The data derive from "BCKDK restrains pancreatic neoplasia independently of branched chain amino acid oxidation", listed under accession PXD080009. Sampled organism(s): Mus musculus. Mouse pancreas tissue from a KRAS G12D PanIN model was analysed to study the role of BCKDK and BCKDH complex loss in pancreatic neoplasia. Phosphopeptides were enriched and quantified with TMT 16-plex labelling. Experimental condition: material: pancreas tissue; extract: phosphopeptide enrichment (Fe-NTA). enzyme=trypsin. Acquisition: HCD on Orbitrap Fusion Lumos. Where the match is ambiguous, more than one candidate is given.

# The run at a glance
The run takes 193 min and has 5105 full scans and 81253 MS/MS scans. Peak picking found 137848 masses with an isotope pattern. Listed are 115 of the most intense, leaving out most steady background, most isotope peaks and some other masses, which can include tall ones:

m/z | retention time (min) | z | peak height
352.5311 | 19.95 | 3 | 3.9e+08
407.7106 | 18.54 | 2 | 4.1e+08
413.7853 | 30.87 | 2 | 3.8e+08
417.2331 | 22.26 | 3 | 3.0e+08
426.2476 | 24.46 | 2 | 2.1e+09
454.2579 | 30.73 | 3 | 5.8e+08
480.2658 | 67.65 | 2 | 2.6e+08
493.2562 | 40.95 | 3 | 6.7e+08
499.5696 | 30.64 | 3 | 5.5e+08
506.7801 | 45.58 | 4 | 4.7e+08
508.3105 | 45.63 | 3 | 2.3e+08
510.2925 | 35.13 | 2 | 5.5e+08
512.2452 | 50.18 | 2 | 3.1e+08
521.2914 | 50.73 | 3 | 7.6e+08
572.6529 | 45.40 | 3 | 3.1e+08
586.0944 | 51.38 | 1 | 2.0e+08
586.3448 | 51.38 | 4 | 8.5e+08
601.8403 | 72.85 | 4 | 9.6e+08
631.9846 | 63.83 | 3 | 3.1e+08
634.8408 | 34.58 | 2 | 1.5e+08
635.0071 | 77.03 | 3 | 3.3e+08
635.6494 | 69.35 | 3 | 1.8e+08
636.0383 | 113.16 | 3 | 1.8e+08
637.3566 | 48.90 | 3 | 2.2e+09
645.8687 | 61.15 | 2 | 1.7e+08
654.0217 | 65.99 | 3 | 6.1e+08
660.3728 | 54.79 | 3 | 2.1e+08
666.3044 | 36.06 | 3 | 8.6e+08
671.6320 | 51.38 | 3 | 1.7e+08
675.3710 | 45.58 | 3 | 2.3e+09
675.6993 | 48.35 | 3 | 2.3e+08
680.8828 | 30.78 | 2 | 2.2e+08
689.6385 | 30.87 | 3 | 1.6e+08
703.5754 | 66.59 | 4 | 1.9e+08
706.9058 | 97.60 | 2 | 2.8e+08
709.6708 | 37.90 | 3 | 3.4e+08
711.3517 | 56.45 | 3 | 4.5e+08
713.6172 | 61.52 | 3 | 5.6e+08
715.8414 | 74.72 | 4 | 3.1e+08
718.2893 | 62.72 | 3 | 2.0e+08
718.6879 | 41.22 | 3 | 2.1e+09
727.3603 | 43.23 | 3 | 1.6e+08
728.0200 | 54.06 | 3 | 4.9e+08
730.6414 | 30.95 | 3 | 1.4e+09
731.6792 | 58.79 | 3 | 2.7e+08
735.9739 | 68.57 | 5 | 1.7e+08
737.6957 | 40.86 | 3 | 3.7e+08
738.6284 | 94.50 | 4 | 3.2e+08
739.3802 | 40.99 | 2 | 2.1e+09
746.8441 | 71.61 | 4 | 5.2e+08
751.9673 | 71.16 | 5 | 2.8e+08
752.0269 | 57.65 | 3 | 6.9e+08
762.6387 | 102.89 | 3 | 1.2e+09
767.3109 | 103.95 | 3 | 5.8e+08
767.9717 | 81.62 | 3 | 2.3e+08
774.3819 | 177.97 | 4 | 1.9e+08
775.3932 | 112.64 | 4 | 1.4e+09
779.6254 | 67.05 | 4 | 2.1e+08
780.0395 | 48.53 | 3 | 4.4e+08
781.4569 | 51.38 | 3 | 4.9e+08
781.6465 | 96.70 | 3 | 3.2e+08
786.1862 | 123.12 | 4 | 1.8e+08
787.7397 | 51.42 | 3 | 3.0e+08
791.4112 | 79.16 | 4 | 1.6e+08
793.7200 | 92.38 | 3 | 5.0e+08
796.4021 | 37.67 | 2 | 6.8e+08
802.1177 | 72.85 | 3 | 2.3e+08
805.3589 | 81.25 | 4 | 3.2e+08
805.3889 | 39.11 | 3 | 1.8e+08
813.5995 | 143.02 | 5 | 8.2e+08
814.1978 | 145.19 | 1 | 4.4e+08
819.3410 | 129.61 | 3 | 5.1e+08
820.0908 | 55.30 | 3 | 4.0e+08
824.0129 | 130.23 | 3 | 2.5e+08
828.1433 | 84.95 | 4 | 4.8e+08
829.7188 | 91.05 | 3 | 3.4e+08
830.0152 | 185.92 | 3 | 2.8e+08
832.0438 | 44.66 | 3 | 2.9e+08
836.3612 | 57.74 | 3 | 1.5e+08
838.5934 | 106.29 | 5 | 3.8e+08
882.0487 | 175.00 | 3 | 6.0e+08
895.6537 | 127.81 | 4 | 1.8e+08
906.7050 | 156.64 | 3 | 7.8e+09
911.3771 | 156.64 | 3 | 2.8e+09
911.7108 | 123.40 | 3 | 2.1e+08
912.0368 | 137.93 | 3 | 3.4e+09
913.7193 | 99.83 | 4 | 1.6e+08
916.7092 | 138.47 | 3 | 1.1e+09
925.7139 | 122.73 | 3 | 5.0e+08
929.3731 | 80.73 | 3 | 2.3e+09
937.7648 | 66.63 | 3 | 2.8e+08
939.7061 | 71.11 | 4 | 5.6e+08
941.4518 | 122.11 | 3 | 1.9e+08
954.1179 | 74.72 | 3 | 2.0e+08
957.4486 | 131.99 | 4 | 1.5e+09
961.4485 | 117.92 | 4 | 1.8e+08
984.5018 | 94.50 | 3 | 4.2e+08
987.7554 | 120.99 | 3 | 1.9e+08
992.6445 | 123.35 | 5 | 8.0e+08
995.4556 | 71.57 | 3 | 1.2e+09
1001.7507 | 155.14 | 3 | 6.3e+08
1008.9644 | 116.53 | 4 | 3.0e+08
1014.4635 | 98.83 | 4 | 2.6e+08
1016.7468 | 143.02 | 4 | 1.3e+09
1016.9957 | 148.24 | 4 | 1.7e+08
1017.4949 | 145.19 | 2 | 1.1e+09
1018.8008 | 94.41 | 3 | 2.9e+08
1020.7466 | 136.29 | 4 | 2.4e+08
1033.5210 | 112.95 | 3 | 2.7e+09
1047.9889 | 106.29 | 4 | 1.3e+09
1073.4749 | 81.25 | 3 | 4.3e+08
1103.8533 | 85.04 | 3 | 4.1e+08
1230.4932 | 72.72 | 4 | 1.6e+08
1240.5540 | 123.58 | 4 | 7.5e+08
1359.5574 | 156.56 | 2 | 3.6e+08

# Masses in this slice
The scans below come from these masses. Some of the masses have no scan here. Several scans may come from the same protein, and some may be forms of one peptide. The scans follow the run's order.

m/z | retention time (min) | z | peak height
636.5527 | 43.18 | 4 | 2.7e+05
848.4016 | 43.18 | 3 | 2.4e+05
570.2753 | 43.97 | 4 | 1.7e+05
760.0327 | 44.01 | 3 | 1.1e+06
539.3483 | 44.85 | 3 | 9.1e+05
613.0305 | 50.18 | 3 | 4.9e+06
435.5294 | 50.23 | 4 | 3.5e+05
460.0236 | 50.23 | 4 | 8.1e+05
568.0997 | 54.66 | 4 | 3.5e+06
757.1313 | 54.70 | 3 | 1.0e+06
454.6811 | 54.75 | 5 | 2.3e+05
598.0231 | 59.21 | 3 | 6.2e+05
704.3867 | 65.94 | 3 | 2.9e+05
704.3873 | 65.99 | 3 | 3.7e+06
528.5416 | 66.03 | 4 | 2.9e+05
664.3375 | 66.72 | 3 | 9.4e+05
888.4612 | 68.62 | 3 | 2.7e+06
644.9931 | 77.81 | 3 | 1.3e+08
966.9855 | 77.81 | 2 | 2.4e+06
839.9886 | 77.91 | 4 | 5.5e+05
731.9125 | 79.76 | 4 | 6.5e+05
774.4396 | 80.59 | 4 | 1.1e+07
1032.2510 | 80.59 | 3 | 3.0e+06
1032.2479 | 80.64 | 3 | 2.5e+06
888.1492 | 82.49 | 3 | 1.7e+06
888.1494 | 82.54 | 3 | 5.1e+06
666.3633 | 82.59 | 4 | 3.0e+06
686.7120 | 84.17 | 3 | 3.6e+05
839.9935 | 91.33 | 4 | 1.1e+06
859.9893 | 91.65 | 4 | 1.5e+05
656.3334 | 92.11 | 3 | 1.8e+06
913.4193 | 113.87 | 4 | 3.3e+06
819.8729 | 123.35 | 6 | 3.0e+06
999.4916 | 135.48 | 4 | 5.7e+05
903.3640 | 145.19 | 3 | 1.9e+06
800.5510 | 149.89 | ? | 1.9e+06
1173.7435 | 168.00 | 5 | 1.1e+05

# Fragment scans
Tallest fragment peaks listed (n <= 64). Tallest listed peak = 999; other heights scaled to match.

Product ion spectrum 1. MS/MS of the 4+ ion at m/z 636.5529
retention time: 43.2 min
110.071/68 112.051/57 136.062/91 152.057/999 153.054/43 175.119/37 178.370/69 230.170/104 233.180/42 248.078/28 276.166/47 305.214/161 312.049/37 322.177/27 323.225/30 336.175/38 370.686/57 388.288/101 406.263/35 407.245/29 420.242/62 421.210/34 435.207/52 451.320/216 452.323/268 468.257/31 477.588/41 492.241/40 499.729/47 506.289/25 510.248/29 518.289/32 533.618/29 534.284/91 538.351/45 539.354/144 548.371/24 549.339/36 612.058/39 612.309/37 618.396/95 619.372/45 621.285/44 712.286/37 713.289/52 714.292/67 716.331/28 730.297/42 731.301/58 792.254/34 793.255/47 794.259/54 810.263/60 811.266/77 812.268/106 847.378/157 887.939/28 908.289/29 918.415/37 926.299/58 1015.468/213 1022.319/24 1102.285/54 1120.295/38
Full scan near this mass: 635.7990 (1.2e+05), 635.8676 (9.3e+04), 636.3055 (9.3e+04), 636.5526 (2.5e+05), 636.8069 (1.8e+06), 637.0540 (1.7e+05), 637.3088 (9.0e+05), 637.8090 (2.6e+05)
What each peak is: 175.119: y1 +R, 276.166: y2 +T, 492.241: y4 +SE, 621.285: y5 +E, 847.378: y7 +PE, 918.415: y8 +A, 1015.468: y9 +P, 420.242: b1 +(tmtpro)-D, 534.284: b2 +N, 336.175: b3 2+ +H, 510.248: b7 3+, 887.939: y13-H3PO4 2+, 370.686: b4-H3PO4 2+, 435.207: b5-H3PO4 2+, 499.729: b6-H3PO4 2+, 506.289: a2, 612.058: precursor-H3PO4 4+, 110.071: Imm-H, 305.214: intact tag, 612.309: precursor-H3PO4 4+ isotope
Best match: (tmtpro)-DNHS(ph)EEK(tmtpro)PAPEESETR (99%)
From: Sushi domain containing 5 (Susd5, G3UW60)

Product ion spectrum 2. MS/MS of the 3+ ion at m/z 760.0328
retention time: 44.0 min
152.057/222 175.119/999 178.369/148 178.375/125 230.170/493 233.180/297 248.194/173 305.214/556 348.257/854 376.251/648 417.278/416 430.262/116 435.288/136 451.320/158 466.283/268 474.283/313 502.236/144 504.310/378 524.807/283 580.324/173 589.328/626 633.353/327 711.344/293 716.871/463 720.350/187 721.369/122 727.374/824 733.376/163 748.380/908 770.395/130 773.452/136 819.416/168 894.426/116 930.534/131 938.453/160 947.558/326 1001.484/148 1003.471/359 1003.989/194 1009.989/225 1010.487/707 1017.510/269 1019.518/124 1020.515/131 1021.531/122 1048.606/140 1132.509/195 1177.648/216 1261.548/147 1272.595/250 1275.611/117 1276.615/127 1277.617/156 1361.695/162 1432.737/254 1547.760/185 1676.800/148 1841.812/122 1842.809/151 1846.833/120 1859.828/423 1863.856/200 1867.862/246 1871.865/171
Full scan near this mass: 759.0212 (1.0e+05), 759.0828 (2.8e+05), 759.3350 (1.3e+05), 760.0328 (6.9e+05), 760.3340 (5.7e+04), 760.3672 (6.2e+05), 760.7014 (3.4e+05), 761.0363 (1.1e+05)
What each peak is: 175.119: y1 +R, 947.558: y5, 474.283: y5 2+, 1048.606: y6 +T, 524.807: y6 2+, 1177.648: y7 +E, 589.328: y7 2+, 376.251: b1 +(tmtpro)-A, 504.310: b2 +Q, 633.353: b3 +E, 748.380: b4 +D, 819.416: b5 +A, 930.534: y5-NH3, 580.324: y7-H2O 2+, 1361.695: y9-H3PO4, 1432.737: y10-H3PO4, 716.871: y10-H3PO4 2+, 1547.760: y11-H3PO4, 1676.800: y12-H3PO4, 1003.471: b7-H3PO4, 1132.509: b8-H3PO4, 348.257: a1, 727.374: precursor-H3PO4 3+, 773.452: internal PK(tmtpro)QD, 305.214: intact tag
Best match: (tmtpro)-AQEDAS(ph)DETPK(tmtpro)QDR (99%)
From: Sushi domain containing 5 (Susd5, G3UW60)

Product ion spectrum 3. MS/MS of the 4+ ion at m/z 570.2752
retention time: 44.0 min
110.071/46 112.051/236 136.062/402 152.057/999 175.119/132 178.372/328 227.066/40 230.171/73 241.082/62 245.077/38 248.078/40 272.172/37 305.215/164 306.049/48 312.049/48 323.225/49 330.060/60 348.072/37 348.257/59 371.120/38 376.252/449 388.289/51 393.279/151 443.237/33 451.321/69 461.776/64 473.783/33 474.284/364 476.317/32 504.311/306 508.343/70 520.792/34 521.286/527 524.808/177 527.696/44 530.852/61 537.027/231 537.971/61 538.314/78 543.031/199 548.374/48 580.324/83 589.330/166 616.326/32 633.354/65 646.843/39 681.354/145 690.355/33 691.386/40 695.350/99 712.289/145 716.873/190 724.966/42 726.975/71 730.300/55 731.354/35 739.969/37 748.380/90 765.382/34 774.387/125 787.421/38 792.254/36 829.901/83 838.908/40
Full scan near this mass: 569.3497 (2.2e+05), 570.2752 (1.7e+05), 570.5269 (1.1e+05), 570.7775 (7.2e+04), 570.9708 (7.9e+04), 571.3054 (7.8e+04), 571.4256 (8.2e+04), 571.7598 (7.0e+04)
Same neutral mass as scan 2, in a different charge state and at about the same time. Shared peaks include that scan's b1, b2, b3, b4, y1, y5 2+, y6 2+ and y7 2+.
What each peak is: 175.119: y1 +R, 474.284: y5 2+, 524.808: y6 2+ +T, 589.330: y7 2+ +E, 646.843: y8 2+ +D, 376.252: b1 +(tmtpro)-A, 504.311: b2 +Q, 633.354: b3 +E, 748.380: b4 +D, 580.324: y7-H2O 2+, 681.354: y9-H3PO4 2+, 716.873: y10-H3PO4 2+, 774.387: y11-H3PO4 2+, 838.908: y12-H3PO4 2+, 616.326: b3-NH3, 731.354: b4-NH3, 348.257: a1, 476.317: a2, 305.215: intact tag
Best match: (tmtpro)-AQEDAS(ph)DETPK(tmtpro)QDR (95%)
From: Sushi domain containing 5 (Susd5, G3UW60)

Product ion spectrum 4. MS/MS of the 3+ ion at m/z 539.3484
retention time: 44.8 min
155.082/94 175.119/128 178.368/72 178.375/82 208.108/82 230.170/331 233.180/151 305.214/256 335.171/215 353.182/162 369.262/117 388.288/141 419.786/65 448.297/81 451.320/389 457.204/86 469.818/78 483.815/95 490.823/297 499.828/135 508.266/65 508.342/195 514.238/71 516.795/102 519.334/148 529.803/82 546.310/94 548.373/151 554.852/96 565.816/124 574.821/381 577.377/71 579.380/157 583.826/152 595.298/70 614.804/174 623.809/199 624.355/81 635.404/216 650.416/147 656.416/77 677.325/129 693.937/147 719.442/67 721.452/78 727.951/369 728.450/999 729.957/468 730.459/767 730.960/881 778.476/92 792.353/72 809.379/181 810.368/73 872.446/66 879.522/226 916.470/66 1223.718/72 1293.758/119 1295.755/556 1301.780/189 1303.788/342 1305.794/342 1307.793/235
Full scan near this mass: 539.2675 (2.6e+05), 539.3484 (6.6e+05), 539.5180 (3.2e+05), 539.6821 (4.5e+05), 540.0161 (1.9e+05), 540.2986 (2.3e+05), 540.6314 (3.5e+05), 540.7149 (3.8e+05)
What each peak is: 451.320: y1 +K(tmtpro), 508.342: y2 +G, 579.380: y3 +A, 650.416: y4 +A, 721.452: y5 +A, 778.476: y6 +G, 879.522: y7 +T, 369.262: b1 2+ +(tmtpro)-K(tmtpro), 419.786: b2 2+ +T, 448.297: b3 2+ +G, 483.815: b4 2+ +A, 519.334: b5 2+ +A, 554.852: b6 2+ +A, 305.214: intact tag
Best match: (tmtpro)-K(tmtpro)TGAAAGK(tmtpro) (99%)
From: Histone H1.3 (H1-3, P43277)

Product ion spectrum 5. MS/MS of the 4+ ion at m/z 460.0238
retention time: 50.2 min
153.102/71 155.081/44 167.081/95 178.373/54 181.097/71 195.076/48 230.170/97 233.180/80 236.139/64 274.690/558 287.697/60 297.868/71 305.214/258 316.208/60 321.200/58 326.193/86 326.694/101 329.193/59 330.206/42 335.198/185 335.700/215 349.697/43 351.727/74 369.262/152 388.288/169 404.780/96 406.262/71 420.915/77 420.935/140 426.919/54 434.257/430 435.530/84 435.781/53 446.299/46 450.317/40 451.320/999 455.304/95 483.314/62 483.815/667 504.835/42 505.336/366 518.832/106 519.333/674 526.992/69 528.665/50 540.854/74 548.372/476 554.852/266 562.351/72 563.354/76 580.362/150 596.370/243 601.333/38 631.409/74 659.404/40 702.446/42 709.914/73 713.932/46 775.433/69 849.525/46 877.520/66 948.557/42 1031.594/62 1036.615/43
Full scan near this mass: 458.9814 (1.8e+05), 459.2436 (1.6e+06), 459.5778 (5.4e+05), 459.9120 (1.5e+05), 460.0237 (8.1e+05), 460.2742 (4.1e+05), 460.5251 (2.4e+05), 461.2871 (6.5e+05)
What each peak is: 451.320: y1 +K(tmtpro), 548.372: y2 +P, 274.690: y2 2+, 369.262: b1 2+ +(tmtpro)-K(tmtpro), 404.780: b2 2+ +A, 455.304: b3 2+ +T, 483.815: b4 2+ +G, 519.333: b5 2+ +A, 554.852: b6 2+ +A, 631.409: y3-H3PO4, 316.208: y3-H3PO4 2+, 702.446: y4-H3PO4, 351.727: y4-H3PO4 2+, 446.299: b3-H2O 2+, 596.370: b7-H3PO4 2+, 435.530: precursor-H3PO4 4+, 305.214: intact tag, 435.781: precursor-H3PO4 4+ isotope
Best match: (tmtpro)-K(tmtpro)ATGAAT(ph)PK(tmtpro) (99%)
From: Histone H1.3 (H1-3, P43277) (or a close relative)

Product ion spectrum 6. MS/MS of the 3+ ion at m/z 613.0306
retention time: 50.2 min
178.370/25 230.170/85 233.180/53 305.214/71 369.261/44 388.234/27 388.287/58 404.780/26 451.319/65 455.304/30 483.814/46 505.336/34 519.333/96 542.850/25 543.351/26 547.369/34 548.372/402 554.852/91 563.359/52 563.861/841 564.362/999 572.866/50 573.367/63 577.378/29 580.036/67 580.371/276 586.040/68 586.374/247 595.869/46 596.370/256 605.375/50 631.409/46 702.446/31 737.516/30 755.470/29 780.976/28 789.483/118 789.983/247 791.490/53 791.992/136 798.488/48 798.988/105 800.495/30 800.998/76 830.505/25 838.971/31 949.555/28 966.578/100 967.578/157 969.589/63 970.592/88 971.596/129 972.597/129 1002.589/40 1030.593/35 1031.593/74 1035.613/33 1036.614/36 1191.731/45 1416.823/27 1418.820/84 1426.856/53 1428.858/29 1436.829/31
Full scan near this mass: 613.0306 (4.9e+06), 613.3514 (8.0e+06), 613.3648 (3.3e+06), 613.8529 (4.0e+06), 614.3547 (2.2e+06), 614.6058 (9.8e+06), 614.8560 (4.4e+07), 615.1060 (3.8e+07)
Same neutral mass as scan 5, at another charge and at about the same time. The peaks in common include that scan's b1 2+, b2 2+, b3 2+, b4 2+, b5 2+, b6 2+, y1 and y2.
What each peak is: 451.319: y1 +K(tmtpro), 548.372: y2 +P, 737.516: b1 +(tmtpro)-K(tmtpro), 369.261: b1 2+, 404.780: b2 2+ +A, 455.304: b3 2+ +T, 483.814: b4 2+ +G, 519.333: b5 2+ +A, 554.852: b6 2+ +A, 631.409: y3-H3PO4, 702.446: y4-H3PO4, 830.505: y6-H3PO4, 1002.589: y8-H3PO4, 1191.731: b7-H3PO4, 596.370: b7-H3PO4 2+, 580.371: precursor-H3PO4 3+, 305.214: intact tag
Best match: (tmtpro)-K(tmtpro)ATGAAT(ph)PK(tmtpro) (99%)
From: Histone H1.3 (H1-3, P43277) (or a close relative)

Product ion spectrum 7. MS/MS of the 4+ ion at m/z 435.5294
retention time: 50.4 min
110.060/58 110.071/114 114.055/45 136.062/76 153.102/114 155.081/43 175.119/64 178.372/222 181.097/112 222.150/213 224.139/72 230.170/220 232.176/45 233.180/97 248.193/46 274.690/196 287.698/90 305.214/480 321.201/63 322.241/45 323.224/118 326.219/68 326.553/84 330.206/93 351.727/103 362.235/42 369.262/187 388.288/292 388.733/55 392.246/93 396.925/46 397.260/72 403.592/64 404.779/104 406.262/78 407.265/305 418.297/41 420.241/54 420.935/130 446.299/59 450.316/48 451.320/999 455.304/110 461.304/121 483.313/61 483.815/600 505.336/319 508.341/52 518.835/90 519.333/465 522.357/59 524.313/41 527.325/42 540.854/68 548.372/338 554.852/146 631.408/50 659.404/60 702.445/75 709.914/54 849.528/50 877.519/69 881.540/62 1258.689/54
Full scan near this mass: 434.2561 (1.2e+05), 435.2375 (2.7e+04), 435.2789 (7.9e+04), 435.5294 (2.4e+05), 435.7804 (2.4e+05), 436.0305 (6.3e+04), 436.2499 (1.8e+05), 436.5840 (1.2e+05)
Relative to scan 5, the neutral mass is about 97.98 Da lighter. Recurring here: that scan's b2 2+, b3 2+, b4 2+, b5 2+, b6 2+, y1, y2 and y2 2+.
What each peak is: 451.320: y1 +K(tmtpro), 548.372: y2 +P, 274.690: y2 2+, 631.408: y3 +T(-h2o), 702.445: y4 +A, 351.727: y4 2+, 369.262: b1 2+ +(tmtpro)-K(tmtpro), 404.779: b2 2+ +A, 455.304: b3 2+ +T, 483.815: b4 2+ +G, 519.333: b5 2+ +A, 554.852: b6 2+ +A, 446.299: b3-H2O 2+, 153.102: internal T(-h2o)P-CO, 155.081: internal AT(-h2o), 181.097: internal T(-h2o)P, 305.214: intact tag
Best match: (tmtpro)-K(tmtpro)ATGAAT(-h2o)PK(tmtpro) (90%)
From: Histone H1.3 (H1-3, P43277) (or a close relative)

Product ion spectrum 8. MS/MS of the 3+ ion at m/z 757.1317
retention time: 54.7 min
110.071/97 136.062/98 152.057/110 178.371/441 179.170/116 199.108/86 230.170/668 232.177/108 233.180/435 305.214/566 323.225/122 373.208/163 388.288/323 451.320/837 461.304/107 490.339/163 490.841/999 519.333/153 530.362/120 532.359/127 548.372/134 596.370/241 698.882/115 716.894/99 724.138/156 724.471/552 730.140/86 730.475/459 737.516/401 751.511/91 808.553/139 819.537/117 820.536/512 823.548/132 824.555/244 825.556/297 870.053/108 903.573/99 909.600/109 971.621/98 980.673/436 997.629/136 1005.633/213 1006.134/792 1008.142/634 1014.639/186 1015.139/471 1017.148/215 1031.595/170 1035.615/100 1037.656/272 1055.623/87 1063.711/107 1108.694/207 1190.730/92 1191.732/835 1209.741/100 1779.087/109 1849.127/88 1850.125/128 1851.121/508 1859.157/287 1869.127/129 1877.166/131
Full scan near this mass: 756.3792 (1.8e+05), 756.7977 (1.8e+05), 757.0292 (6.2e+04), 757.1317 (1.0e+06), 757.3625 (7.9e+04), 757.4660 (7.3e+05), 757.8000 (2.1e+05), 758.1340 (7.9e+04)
Against scan 6, this peptide measures about 432.30 Da heavier. Shared peaks include that scan's b1, b5 2+ and y1. Shifted by that mass: that scan's y2 to 980.673 (y3 here).
What each peak is: 451.320: y1 +K(tmtpro), 980.673: y3 +PK(tmtpro), 490.841: y3 2+, 737.516: b1 +(tmtpro)-K(tmtpro), 808.553: b2 +A, 909.600: b3 +T, 1037.656: b5 +GA, 519.333: b5 2+, 1108.694: b6 +A, 1063.711: y4-H3PO4, 532.359: y4-H3PO4 2+, 1191.732: b7-H3PO4, 596.370: b7-H3PO4 2+, 724.471: precursor-H3PO4 3+, 305.214: intact tag
Best match: (tmtpro)-K(tmtpro)ATGAAT(ph)PK(tmtpro)K(tmtpro) (99%)
From: Histone H1.3 (H1-3, P43277) (or a close relative)

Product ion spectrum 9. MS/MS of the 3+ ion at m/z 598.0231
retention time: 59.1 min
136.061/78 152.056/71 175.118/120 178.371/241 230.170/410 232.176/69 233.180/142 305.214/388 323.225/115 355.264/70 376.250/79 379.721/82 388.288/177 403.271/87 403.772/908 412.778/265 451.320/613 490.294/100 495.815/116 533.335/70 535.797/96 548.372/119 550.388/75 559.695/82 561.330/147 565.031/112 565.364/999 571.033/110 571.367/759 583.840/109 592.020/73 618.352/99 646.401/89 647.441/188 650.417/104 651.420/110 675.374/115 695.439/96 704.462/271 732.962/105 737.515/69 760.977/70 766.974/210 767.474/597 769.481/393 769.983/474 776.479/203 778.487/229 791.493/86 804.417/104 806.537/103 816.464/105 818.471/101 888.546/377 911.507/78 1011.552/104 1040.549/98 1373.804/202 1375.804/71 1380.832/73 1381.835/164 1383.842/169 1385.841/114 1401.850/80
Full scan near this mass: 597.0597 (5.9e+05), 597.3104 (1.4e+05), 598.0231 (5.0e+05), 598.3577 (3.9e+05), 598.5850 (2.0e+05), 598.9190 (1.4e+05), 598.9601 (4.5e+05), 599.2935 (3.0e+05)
What each peak is: 451.320: y1 +K(tmtpro), 550.388: y2 +V, 647.441: y3 +P, 704.462: y4 +G, 791.493: y5 +S, 888.546: y6 +P, 737.515: b1 +(tmtpro)-K(tmtpro), 806.537: b2-H3PO4, 403.772: b2-H3PO4 2+, 495.815: b4-H3PO4 2+, 535.797: b4-H2O 2+, 565.364: precursor-H3PO4 3+, 592.020: precursor-H2O 3+, 305.214: intact tag
Best match: (tmtpro)-K(tmtpro)S(ph)PSGPVK(tmtpro) (99%)
From: Ashwin (Q922M7)

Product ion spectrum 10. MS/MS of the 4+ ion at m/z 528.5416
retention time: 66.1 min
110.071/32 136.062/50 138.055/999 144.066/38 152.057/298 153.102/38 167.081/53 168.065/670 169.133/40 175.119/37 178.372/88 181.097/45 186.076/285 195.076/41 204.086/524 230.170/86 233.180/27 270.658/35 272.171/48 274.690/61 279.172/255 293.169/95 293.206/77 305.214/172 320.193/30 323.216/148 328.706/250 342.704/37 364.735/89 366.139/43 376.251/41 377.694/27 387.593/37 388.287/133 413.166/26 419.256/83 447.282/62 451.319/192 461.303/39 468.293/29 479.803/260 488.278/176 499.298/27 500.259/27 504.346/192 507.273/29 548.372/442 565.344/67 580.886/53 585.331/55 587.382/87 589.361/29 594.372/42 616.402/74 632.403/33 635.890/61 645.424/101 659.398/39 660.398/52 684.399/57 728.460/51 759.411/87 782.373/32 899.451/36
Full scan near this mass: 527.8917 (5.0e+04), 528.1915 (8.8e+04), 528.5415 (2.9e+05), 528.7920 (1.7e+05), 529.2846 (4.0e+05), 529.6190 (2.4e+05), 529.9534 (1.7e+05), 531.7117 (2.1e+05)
What each peak is: 451.319: y1 +K(tmtpro), 548.372: y2 +P, 274.690: y2 2+, 645.424: y3 +P, 323.216: y3 2+, 419.256: b1 +(tmtpro)-N, 782.373: b4 +S(ph)PV, 728.460: y4-H3PO4, 364.735: y4-H3PO4 2+, 580.886: y5-H3PO4 2+, 616.402: y6-H3PO4 2+, 488.278: b2-H3PO4, 585.331: b3-H3PO4, 684.399: b4-H3PO4, 594.372: b6-H3PO4 2+, 305.214: intact tag
Best match: (tmtpro)-NS(ph)PVAK(tmtpro)T(ph)PPK(tmtpro) (99%)
From: Eukaryotic translation initiation factor 4E-binding protein 1 (Eif4ebp1, Q60876)

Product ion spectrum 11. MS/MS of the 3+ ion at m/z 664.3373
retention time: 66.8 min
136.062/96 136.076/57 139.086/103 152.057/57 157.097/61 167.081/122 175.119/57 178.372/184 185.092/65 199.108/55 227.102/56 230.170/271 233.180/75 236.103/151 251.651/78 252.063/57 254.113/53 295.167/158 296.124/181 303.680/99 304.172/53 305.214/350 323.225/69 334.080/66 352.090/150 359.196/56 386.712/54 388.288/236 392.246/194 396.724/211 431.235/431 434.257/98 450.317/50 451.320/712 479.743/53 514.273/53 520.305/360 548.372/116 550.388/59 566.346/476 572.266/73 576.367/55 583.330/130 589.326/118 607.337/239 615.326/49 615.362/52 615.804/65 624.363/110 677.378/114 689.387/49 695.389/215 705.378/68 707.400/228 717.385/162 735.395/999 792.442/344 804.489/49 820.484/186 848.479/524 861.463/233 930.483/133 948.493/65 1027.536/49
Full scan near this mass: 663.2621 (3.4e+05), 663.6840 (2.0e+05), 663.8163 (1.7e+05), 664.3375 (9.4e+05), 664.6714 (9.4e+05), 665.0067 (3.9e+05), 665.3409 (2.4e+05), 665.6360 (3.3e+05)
What each peak is: 451.320: y1 +K(tmtpro), 566.346: y2 +D, 695.389: y3 +E, 792.442: y4 +P, 396.724: y4 2+, 572.266: y7 2+ +PSS(ph), 392.246: b1 +(tmtpro)-S, 520.305: b2 +Q, 607.337: b3 +S, 735.395: b4 +Q, 848.479: b5 +L, 677.378: y3-H2O, 861.463: y5-H3PO4, 431.235: y5-H3PO4 2+, 948.493: y6-H3PO4, 589.326: b3-H2O, 717.385: b4-H2O, 707.400: a4, 820.484: a5, 157.097: internal PS-CO, 167.081: internal PS-H2O, 185.092: internal PS, 199.108: internal PE-CO, 227.102: internal PE, 334.080: internal PSS(ph)-H2O, 352.090: internal PSS(ph), 305.214: intact tag
Best match: (tmtpro)-SQSQLPSS(ph)PEDK(tmtpro) (95%); alternatively (tmtpro)-SQSQLPS(ph)SPEDK(tmtpro) (5%)
The site of the modification is ambiguous.
From: Eukaryotic translation initiation factor 4E-binding protein 1 (Eif4ebp1, Q60876)

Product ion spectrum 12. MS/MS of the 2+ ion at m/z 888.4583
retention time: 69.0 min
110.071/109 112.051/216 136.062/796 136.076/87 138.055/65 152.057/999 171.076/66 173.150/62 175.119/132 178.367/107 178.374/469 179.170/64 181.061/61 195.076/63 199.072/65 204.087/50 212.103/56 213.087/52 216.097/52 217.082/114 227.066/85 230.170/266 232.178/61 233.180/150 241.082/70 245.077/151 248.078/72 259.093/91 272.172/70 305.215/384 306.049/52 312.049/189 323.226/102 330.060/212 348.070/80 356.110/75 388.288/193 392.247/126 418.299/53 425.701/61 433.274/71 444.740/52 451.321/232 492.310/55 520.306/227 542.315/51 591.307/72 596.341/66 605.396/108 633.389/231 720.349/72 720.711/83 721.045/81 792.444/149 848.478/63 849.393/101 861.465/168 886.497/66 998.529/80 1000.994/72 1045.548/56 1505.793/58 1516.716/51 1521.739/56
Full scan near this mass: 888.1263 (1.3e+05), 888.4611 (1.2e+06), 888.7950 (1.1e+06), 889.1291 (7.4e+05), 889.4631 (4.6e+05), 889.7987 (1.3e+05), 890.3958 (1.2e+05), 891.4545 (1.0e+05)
Against scan 11, this peptide measures about 215.09 Da lighter. Shared peaks include scan 11's b1, b2, y1 and y4. Moved by the same mass: scan 11's b5 to 633.389 (b3 here).
What each peak is: 451.321: y1 +K(tmtpro), 792.444: y4 +PED, 392.247: b1 +(tmtpro)-S, 520.306: b2 +Q, 633.389: b3 +L, 861.465: y5-H3PO4, 1045.548: y7-H3PO4, 886.497: b6-H3PO4, 492.310: a2, 605.396: a3, 305.215: intact tag
Best match: (tmtpro)-SQLPSS(ph)PEDK(tmtpro) (95%); alternatively (tmtpro)-SQLPS(ph)SPEDK(tmtpro) (5%)
The site of the modification is ambiguous.
From: Eukaryotic translation initiation factor 4E-binding protein 1 (Eif4ebp1, Q60876)

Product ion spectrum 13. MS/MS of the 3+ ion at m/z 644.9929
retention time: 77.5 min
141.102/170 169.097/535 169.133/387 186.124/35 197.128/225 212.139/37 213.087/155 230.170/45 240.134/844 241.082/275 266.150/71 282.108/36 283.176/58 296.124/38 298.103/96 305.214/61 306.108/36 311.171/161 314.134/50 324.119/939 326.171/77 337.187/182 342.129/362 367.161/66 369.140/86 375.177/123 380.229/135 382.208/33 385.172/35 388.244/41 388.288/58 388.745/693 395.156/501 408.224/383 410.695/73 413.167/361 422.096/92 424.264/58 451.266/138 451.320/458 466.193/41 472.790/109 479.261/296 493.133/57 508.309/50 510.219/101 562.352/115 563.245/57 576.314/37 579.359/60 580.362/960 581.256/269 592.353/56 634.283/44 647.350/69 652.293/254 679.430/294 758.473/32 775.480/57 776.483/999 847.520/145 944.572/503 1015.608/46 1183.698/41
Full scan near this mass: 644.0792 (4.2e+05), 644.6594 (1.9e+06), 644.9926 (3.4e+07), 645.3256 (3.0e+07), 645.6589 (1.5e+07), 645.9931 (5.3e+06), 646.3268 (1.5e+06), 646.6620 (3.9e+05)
What each peak is: 451.320: y1 +K(tmtpro), 580.362: y2 +E, 679.430: y3 +V, 776.483: y4 +P, 388.745: y4 2+, 847.520: y5 +A, 424.264: y5 2+, 944.572: y6 +P, 472.790: y6 2+, 1015.608: y7 +A, 508.309: y7 2+, 1183.698: y9 +PA, 592.353: y9 2+, 562.352: y2-H2O, 758.473: y4-H2O, 380.229: y4-NH3 2+, 241.082: b2-H3PO4, 342.129: b3-H3PO4, 422.096: b3-H2O, 413.167: b4-H3PO4, 493.133: b4-H2O, 510.219: b5-H3PO4, 581.256: b6-H3PO4, 652.293: b7-H3PO4, 141.102: internal AP-CO, 169.097: internal AP, 169.133: internal PV-CO, 197.128: internal PV, 240.134: internal APA, 266.150: internal PAP, 311.171: internal APAA, 326.171: internal PVE, 337.187: internal PAAP, 408.224: internal PAAPA, 479.261: internal PAAPAA, 305.214: intact tag
Best match: (ac)-S(ph)ETAPAAPAAPAPVEK(tmtpro) (95%)
From: Histone H1.3 (H1-3, P43277)

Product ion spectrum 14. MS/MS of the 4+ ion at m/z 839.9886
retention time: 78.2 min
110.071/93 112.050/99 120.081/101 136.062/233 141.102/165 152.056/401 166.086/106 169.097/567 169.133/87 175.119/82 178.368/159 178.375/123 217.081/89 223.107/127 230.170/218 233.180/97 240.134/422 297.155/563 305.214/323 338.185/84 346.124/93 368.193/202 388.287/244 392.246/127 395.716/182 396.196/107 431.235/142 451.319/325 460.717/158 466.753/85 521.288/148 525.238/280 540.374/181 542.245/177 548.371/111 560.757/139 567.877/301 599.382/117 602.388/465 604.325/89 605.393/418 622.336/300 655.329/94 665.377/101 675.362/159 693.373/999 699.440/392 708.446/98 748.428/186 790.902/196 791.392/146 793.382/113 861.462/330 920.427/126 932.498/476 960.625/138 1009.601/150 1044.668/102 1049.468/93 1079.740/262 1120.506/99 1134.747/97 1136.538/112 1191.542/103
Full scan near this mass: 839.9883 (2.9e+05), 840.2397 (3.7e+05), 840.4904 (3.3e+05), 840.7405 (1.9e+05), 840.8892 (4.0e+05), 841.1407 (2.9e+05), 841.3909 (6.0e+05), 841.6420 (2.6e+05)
What each peak is: 451.319: y1 +K(tmtpro), 1079.740: y4 +PVK(tmtpro), 540.374: y4 2+, 392.246: b1 +(tmtpro)-S, 521.288: b2 +E, 622.336: b3 +T, 693.373: b4 +A, 861.462: b6 +PA, 932.498: b7 +A, 960.625: y9-H3PO4 2+, 1044.668: y11-H3PO4 2+, 604.325: b3-H2O, 675.362: b4-H2O, 665.377: a4, 240.134: internal APA, 305.214: intact tag
Best match: (tmtpro)-SETAPAAPAAPAPVEK(tmtpro)T(ph)PVK(tmtpro)K(tmtpro) (99%)
From: Histone H1.3 (H1-3, P43277)

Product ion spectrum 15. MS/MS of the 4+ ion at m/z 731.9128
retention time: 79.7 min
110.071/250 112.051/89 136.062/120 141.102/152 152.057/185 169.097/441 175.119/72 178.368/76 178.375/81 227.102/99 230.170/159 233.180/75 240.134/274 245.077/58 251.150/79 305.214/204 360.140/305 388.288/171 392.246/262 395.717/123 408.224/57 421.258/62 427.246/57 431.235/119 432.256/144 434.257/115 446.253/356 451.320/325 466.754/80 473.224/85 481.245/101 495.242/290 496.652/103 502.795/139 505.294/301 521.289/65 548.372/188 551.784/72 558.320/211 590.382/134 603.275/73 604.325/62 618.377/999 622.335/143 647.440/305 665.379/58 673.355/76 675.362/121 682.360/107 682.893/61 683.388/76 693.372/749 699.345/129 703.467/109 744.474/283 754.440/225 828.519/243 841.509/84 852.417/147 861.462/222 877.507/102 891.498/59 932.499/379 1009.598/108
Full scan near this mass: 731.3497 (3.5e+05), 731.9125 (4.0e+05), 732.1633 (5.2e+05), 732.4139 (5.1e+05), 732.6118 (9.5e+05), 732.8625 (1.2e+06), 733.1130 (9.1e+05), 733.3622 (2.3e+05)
Relative to scan 14, this peptide measures about 432.30 Da lighter. Shared peaks include that scan's b1, b2, b3, b4, b6, b7 and y1. Moved by the same mass: scan 14's y4 to 647.440 (y3 here).
What each peak is: 451.320: y1 +K(tmtpro), 647.440: y3 +PV, 877.507: y10 2+, 392.246: b1 +(tmtpro)-S, 521.289: b2 +E, 622.335: b3 +T, 693.372: b4 +A, 861.462: b6 +PA, 932.499: b7 +A, 744.474: y8-H3PO4 2+, 828.519: y10-H3PO4 2+, 604.325: b3-H2O, 675.362: b4-H2O, 665.379: a4, 240.134: internal APA, 408.224: internal PAAPA, 305.214: intact tag
Best match: (tmtpro)-SETAPAAPAAPAPVEK(tmtpro)T(ph)PVK(tmtpro) (98%)
From: Histone H1.3 (H1-3, P43277)

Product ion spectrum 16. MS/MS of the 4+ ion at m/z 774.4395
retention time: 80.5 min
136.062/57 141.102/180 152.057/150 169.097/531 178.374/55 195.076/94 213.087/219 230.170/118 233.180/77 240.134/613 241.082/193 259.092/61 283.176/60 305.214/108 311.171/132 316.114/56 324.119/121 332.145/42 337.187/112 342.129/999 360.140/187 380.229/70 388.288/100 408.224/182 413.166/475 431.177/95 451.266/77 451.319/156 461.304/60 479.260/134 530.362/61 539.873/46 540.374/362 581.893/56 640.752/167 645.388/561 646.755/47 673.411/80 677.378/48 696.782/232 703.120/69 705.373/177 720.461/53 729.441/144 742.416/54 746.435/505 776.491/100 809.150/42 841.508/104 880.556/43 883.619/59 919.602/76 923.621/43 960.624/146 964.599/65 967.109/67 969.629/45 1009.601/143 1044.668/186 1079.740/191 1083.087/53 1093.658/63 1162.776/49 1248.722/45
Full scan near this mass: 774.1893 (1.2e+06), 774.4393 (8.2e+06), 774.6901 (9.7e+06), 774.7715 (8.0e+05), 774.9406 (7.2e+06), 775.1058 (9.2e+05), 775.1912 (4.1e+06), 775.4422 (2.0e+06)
Against scan 14, this peptide measures about 262.20 Da lighter. Shared peaks include that scan's y1, y4 and y4 2+. Moved by the same mass: that scan's b2 to 259.092, b3 to 360.140, b4 to 431.177.
What each peak is: 451.319: y1 +K(tmtpro), 883.619: y2 +K(tmtpro), 1079.740: y4 +PV, 540.374: y4 2+, 673.411: y9 3+, 1093.658: y11 2+ +PA, 729.441: y11 3+, 809.150: y14 3+ +PAA, 259.092: b2 +(ac)-SE, 360.140: b3 +T, 431.177: b4 +A, 1162.776: y5-H3PO4, 581.893: y5-H3PO4 2+, 960.624: y9-H3PO4 2+, 1044.668: y11-H3PO4 2+, 241.082: b2-H2O, 342.129: b3-H2O, 413.166: b4-H2O, 332.145: a3, 240.134: internal APA, 311.171: internal APAA, 337.187: internal PAAP, 408.224: internal PAAPA, 479.260: internal PAAPAA, 305.214: intact tag
Best match: (ac)-SETAPAAPAAPAPVEK(tmtpro)T(ph)PVK(tmtpro)K(tmtpro) (99%)
From: Histone H1.3 (H1-3, P43277)

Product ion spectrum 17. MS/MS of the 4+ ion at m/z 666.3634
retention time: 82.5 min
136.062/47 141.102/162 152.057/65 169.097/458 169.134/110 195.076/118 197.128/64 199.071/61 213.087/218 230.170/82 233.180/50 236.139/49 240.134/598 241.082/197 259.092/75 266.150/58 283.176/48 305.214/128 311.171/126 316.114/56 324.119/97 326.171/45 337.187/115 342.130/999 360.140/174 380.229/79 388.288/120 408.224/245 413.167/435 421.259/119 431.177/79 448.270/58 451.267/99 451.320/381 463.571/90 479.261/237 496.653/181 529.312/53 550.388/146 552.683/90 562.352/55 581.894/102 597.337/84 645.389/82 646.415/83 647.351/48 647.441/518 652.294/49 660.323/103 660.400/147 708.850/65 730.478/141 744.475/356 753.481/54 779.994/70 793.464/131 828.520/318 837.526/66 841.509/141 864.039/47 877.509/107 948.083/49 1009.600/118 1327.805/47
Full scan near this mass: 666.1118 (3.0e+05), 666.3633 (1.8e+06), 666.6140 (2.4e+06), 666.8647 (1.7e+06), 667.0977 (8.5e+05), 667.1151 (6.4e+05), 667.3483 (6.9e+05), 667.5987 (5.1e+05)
Against scan 15, this peptide measures about 262.20 Da lighter. The peaks in common include that scan's y1, y3 and y10 2+. Shifted by that mass: scan 15's b2 to 259.092, b3 to 360.140, b4 to 431.177.
What each peak is: 451.320: y1 +K(tmtpro), 550.388: y2 +V, 647.441: y3 +P, 793.464: y8 2+, 529.312: y8 3+, 877.509: y10 2+ +PA, 259.092: b2 +(ac)-SE, 360.140: b3 +T, 431.177: b4 +A, 730.478: y4-H3PO4, 581.894: y5-H3PO4 2+, 646.415: y6-H3PO4 2+, 744.475: y8-H3PO4 2+, 779.994: y9-H3PO4 2+, 828.520: y10-H3PO4 2+, 864.039: y11-H3PO4 2+, 948.083: y13-H3PO4 2+, 241.082: b2-H2O, 342.130: b3-H2O, 413.167: b4-H2O, 652.294: b7-H2O, 141.102: internal AP-CO, 169.097: internal AP, 169.134: internal PV-CO, 197.128: internal PV, 240.134: internal APA, 266.150: internal PAP, 311.171: internal APAA, 326.171: internal PVE, 337.187: internal PAAP, 408.224: internal PAAPA, 479.261: internal PAAPAA, 562.352: internal EK(tmtpro), 305.214: intact tag
Best match: (ac)-SETAPAAPAAPAPVEK(tmtpro)T(ph)PVK(tmtpro) (99%)
From: Histone H1.3 (H1-3, P43277)

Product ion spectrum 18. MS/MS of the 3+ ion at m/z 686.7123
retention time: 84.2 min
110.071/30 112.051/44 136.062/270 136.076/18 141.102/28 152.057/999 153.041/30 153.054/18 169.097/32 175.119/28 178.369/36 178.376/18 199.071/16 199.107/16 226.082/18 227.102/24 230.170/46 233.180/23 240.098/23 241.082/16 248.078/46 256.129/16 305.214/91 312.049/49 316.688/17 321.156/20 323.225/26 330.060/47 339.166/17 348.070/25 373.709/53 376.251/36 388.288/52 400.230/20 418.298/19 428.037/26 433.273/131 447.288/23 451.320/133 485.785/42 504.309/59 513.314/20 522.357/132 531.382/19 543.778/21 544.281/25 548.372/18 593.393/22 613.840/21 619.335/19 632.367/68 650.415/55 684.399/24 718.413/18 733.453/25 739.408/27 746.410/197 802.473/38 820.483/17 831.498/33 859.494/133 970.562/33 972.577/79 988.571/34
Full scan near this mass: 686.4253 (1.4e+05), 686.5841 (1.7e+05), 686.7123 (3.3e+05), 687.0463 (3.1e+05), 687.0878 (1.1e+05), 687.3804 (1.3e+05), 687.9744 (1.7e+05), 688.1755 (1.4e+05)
What each peak is: 451.320: y1 +K(tmtpro), 522.357: y2 +A, 593.393: y3 +A, 650.415: y4 +G, 543.778: y8 2+, 433.273: b2 +(tmtpro)-GA, 504.309: b3 +A, 632.367: b4 +Q, 746.410: b5 +N, 859.494: b6 +I, 972.577: b7 +I, 733.453: y5-H2O, 820.483: y6-H3PO4, 988.571: y8-H3PO4, 718.413: a5, 831.498: a6, 305.214: intact tag, 544.281: y8 2+ isotope
Best match: (tmtpro)-GAAQNIIPAS(ph)TGAAK(tmtpro) (55%); alternatively (tmtpro)-GAAQNIIPAST(ph)GAAK(tmtpro) (45%)
The site of the modification is ambiguous.
From: Glyceraldehyde-3-phosphate dehydrogenase (Gapdh, P16858)

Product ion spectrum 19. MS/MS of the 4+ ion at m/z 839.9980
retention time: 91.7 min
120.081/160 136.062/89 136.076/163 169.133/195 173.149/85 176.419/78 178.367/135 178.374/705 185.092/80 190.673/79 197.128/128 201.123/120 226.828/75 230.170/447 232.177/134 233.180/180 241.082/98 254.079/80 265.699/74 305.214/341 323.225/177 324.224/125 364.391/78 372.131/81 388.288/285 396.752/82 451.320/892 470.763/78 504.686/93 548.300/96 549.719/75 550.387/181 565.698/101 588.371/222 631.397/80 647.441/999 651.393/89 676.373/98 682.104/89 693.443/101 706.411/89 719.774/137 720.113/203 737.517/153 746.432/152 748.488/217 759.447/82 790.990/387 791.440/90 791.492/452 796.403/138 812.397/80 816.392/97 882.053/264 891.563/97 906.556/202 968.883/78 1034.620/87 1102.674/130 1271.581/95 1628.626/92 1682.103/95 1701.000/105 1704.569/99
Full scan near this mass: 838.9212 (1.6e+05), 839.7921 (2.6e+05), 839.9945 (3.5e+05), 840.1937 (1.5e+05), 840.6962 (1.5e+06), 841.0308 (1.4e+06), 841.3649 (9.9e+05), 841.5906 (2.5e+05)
Relative to scan 9, this peptide measures about 1564.92 Da heavier. The peaks in common include that scan's b1, y1, y2 and y3.
What each peak is: 451.320: y1 +K(tmtpro), 550.387: y2 +V, 647.441: y3 +P, 324.224: y3 2+, 748.488: y4 +T, 906.556: y6 +GT, 1102.674: y8 +PV, 737.517: b1 +(tmtpro)-K(tmtpro), 631.397: b7 2+, 882.053: b9-H3PO4 2+, 305.214: intact tag
Best match: (tmtpro)-K(tmtpro)SPSGPVK(tmtpro)S(ph)PPLSPVGTTPVK(tmtpro) (70%); alternatively (tmtpro)-K(tmtpro)S(ph)PSGPVK(tmtpro)SPPLSPVGTTPVK(tmtpro) (5%); alternatively (tmtpro)-K(tmtpro)SPS(ph)GPVK(tmtpro)SPPLSPVGTTPVK(tmtpro) (5%); alternatively (tmtpro)-K(tmtpro)SPSGPVK(tmtpro)SPPLS(ph)PVGTTPVK(tmtpro) (5%)
The site of the modification is ambiguous.
From: Ashwin (Q922M7)

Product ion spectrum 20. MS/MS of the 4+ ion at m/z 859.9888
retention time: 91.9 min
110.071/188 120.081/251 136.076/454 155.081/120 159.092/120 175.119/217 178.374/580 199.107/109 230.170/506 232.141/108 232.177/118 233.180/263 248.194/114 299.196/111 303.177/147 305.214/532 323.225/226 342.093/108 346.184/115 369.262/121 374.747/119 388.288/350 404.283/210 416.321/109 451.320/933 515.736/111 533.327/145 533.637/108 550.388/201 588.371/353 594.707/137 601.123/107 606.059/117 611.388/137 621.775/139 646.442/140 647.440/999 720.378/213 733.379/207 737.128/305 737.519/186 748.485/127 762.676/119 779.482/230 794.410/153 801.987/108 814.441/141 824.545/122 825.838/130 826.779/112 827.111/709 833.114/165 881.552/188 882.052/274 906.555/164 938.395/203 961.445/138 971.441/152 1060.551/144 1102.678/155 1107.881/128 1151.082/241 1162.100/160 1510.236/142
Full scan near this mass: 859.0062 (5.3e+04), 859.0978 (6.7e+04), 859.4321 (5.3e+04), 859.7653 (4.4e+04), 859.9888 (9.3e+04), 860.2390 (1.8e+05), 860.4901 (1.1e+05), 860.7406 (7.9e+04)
Compared with scan 9, this peptide measures about 1644.88 Da heavier. Shared peaks include that scan's b1, y1, y2 and y3.
What each peak is: 451.320: y1 +K(tmtpro), 550.388: y2 +V, 647.440: y3 +P, 748.485: y4 +T, 374.747: y4 2+, 906.555: y6 +GT, 1102.678: y8 +PV, 737.519: b1 +(tmtpro)-K(tmtpro), 369.262: b1 2+, 824.545: b2 +S, 533.327: b5 2+ +PSG, 882.052: b9-H3PO4 2+, 794.410: internal K(tmtpro)S(ph)PP, 305.214: intact tag
Best match: (tmtpro)-K(tmtpro)SPSGPVK(tmtpro)S(ph)PPLS(ph)PVGTTPVK(tmtpro) (95%)
From: Ashwin (Q922M7)

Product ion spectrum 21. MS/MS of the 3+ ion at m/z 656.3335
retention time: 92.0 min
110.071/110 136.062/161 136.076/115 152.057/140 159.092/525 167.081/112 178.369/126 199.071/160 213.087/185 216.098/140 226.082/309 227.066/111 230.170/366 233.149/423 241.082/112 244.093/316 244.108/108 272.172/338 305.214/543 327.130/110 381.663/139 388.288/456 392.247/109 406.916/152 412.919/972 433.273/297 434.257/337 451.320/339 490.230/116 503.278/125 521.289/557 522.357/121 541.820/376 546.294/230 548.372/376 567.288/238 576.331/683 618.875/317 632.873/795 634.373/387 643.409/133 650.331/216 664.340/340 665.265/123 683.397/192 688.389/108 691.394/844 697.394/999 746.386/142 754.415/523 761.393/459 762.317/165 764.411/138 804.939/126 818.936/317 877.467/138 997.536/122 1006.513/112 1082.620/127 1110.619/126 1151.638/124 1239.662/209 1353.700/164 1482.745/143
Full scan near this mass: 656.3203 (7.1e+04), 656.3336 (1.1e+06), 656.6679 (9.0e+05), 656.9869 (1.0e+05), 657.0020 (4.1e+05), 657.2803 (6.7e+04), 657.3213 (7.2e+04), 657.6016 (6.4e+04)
What each peak is: nothing assigned
Best match: unassigned

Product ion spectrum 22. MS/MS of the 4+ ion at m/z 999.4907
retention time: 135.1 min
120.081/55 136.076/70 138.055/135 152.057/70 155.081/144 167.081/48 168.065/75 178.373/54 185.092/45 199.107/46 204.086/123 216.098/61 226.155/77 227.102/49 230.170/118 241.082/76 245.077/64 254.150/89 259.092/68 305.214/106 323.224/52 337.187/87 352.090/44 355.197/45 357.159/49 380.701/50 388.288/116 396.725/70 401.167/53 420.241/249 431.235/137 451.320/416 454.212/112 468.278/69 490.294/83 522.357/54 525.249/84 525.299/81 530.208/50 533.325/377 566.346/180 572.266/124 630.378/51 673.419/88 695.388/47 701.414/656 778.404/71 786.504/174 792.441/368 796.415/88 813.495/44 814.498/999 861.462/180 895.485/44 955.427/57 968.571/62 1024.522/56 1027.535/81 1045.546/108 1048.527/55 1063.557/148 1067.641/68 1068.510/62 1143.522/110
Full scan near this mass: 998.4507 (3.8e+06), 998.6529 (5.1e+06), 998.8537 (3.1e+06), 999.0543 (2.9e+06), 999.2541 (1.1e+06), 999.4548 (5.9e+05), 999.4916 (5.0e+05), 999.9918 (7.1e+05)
Against scan 11, the neutral mass is about 2003.94 Da heavier. Shared peaks include scan 11's y1, y2, y3, y4, y4 2+ and y7 2+.
What each peak is: 451.320: y1 +K(tmtpro), 566.346: y2 +D, 695.388: y3 +E, 792.441: y4 +P, 396.725: y4 2+, 1143.522: y7 +PSS(ph), 572.266: y7 2+, 420.241: b1 +(tmtpro)-D, 533.325: b2 +L, 630.378: b3 +P, 701.414: b4 +A, 814.498: b5 +I, 968.571: b7 +PG, 1067.641: b8 +V, 861.462: y5-H3PO4, 431.235: y5-H3PO4 2+, 1045.546: y7-H3PO4, 673.419: a4, 786.504: a5, 155.081: internal PG, 167.081: internal SP-H2O, 185.092: internal SP, 199.107: internal PT, 216.098: internal SQ, 227.102: internal EP, 245.077: internal DE, 254.150: internal PGV, 352.090: internal PSS(ph), 355.197: internal PGVT, 357.159: internal PMQ, 401.167: internal PTSD, 454.212: internal PPMQ, 525.249: internal PPMQA, 530.208: internal PTSDE, 305.214: intact tag
Best match: (tmtpro)-DLPAIPGVTSPTSDEPPMQASQSQLPSS(ph)PEDK(tmtpro) (90%)
From: Eukaryotic translation initiation factor 4E-binding protein 1 (Eif4ebp1, Q60876)

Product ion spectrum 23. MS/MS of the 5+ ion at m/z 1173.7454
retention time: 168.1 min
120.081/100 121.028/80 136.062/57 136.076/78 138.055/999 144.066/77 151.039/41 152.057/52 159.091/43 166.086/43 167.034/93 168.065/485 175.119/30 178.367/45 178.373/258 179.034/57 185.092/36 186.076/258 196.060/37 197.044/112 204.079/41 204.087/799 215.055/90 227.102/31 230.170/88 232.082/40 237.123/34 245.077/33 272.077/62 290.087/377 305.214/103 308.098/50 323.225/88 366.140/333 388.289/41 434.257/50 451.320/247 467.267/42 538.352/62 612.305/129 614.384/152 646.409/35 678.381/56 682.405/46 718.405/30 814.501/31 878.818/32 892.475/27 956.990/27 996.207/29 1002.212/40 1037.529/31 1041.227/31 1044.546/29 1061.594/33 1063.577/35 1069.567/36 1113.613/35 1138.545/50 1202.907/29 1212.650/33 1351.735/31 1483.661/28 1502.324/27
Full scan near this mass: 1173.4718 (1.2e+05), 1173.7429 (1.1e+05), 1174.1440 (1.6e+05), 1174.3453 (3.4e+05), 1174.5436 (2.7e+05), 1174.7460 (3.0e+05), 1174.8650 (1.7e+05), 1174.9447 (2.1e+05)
What each peak is: nothing assigned
Best match: none found

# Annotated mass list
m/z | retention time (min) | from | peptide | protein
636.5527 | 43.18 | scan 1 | (tmtpro)-DNHS(ph)EEK(tmtpro)PAPEESETR | Susd5
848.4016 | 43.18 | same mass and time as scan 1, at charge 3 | (tmtpro)-DNHS(ph)EEK(tmtpro)PAPEESETR | Susd5
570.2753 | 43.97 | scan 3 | (tmtpro)-AQEDAS(ph)DETPK(tmtpro)QDR | Susd5
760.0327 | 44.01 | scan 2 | (tmtpro)-AQEDAS(ph)DETPK(tmtpro)QDR | Susd5
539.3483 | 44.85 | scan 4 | (tmtpro)-K(tmtpro)TGAAAGK(tmtpro) | H1-3
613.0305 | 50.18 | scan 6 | (tmtpro)-K(tmtpro)ATGAAT(ph)PK(tmtpro) | H1-3 (or a close relative)
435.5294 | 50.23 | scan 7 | (tmtpro)-K(tmtpro)ATGAAT(-h2o)PK(tmtpro) | H1-3 (or a close relative)
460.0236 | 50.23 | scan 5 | (tmtpro)-K(tmtpro)ATGAAT(ph)PK(tmtpro) | H1-3 (or a close relative)
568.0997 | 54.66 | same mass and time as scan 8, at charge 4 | (tmtpro)-K(tmtpro)ATGAAT(ph)PK(tmtpro)K(tmtpro) | H1-3 (or a close relative)
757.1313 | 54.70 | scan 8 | (tmtpro)-K(tmtpro)ATGAAT(ph)PK(tmtpro)K(tmtpro) | H1-3 (or a close relative)
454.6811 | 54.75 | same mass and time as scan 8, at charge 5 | (tmtpro)-K(tmtpro)ATGAAT(ph)PK(tmtpro)K(tmtpro) | H1-3 (or a close relative)
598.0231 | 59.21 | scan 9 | (tmtpro)-K(tmtpro)S(ph)PSGPVK(tmtpro) | Ashwin (Q922M7)
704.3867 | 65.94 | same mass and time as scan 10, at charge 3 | (tmtpro)-NS(ph)PVAK(tmtpro)T(ph)PPK(tmtpro) | Eif4ebp1
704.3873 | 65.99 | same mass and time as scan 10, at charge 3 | (tmtpro)-NS(ph)PVAK(tmtpro)T(ph)PPK(tmtpro) | Eif4ebp1
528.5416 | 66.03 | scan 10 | (tmtpro)-NS(ph)PVAK(tmtpro)T(ph)PPK(tmtpro) | Eif4ebp1
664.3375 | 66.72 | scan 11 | (tmtpro)-SQSQLPSS(ph)PEDK(tmtpro) (site uncertain) | Eif4ebp1
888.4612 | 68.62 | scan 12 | (tmtpro)-SQLPSS(ph)PEDK(tmtpro) (site uncertain) | Eif4ebp1
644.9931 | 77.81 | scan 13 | (ac)-S(ph)ETAPAAPAAPAPVEK(tmtpro) | H1-3
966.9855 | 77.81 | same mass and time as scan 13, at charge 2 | (ac)-S(ph)ETAPAAPAAPAPVEK(tmtpro) | H1-3
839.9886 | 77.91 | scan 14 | (tmtpro)-SETAPAAPAAPAPVEK(tmtpro)T(ph)PVK(tmtpro)K(tmtpro) | H1-3
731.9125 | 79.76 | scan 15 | (tmtpro)-SETAPAAPAAPAPVEK(tmtpro)T(ph)PVK(tmtpro) | H1-3
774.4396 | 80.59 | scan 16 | (ac)-SETAPAAPAAPAPVEK(tmtpro)T(ph)PVK(tmtpro)K(tmtpro) | H1-3
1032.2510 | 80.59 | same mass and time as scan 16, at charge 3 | (ac)-SETAPAAPAAPAPVEK(tmtpro)T(ph)PVK(tmtpro)K(tmtpro) | H1-3
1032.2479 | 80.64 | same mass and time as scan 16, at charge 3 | (ac)-SETAPAAPAAPAPVEK(tmtpro)T(ph)PVK(tmtpro)K(tmtpro) | H1-3
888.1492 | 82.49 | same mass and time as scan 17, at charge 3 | (ac)-SETAPAAPAAPAPVEK(tmtpro)T(ph)PVK(tmtpro) | H1-3
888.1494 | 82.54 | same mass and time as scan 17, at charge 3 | (ac)-SETAPAAPAAPAPVEK(tmtpro)T(ph)PVK(tmtpro) | H1-3
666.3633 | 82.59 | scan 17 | (ac)-SETAPAAPAAPAPVEK(tmtpro)T(ph)PVK(tmtpro) | H1-3
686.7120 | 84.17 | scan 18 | (tmtpro)-GAAQNIIPAS(ph)TGAAK(tmtpro) (site uncertain) | Gapdh
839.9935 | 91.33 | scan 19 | (tmtpro)-K(tmtpro)SPSGPVK(tmtpro)S(ph)PPLSPVGTTPVK(tmtpro) (site uncertain) | Ashwin (Q922M7)
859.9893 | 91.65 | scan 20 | (tmtpro)-K(tmtpro)SPSGPVK(tmtpro)S(ph)PPLS(ph)PVGTTPVK(tmtpro) | Ashwin (Q922M7)
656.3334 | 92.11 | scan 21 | no label | -
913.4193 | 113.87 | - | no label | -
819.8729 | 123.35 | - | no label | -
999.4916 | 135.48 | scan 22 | (tmtpro)-DLPAIPGVTSPTSDEPPMQASQSQLPSS(ph)PEDK(tmtpro) | Eif4ebp1
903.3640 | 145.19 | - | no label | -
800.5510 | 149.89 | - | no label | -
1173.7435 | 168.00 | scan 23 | no label | -

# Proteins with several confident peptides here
- Scans 1, 2 and 3: 2 peptides of Sushi domain containing 5 (Susd5, G3UW60). These scans cover residues 232-245 and 318-333 of its 619 residues.
- Scans 4, 5, 6, 7, 8, 13, 14, 15, 16 and 17: 6 peptides of Histone H1.3 (H1-3, P43277). These scans cover residues 2-22, 26-33 and 141-150 of its 221 residues. 2 of the peptides could also come from a close relative.
- Scans 9, 19 and 20: 2 peptides of Ashwin (Q922M7). These scans cover residues 181-201 of its 232 residues.
- Scans 10, 11, 12 and 22: 4 peptides of Eukaryotic translation initiation factor 4E-binding protein 1 (Eif4ebp1, Q60876). These scans cover residues 63-104 of its 117 residues.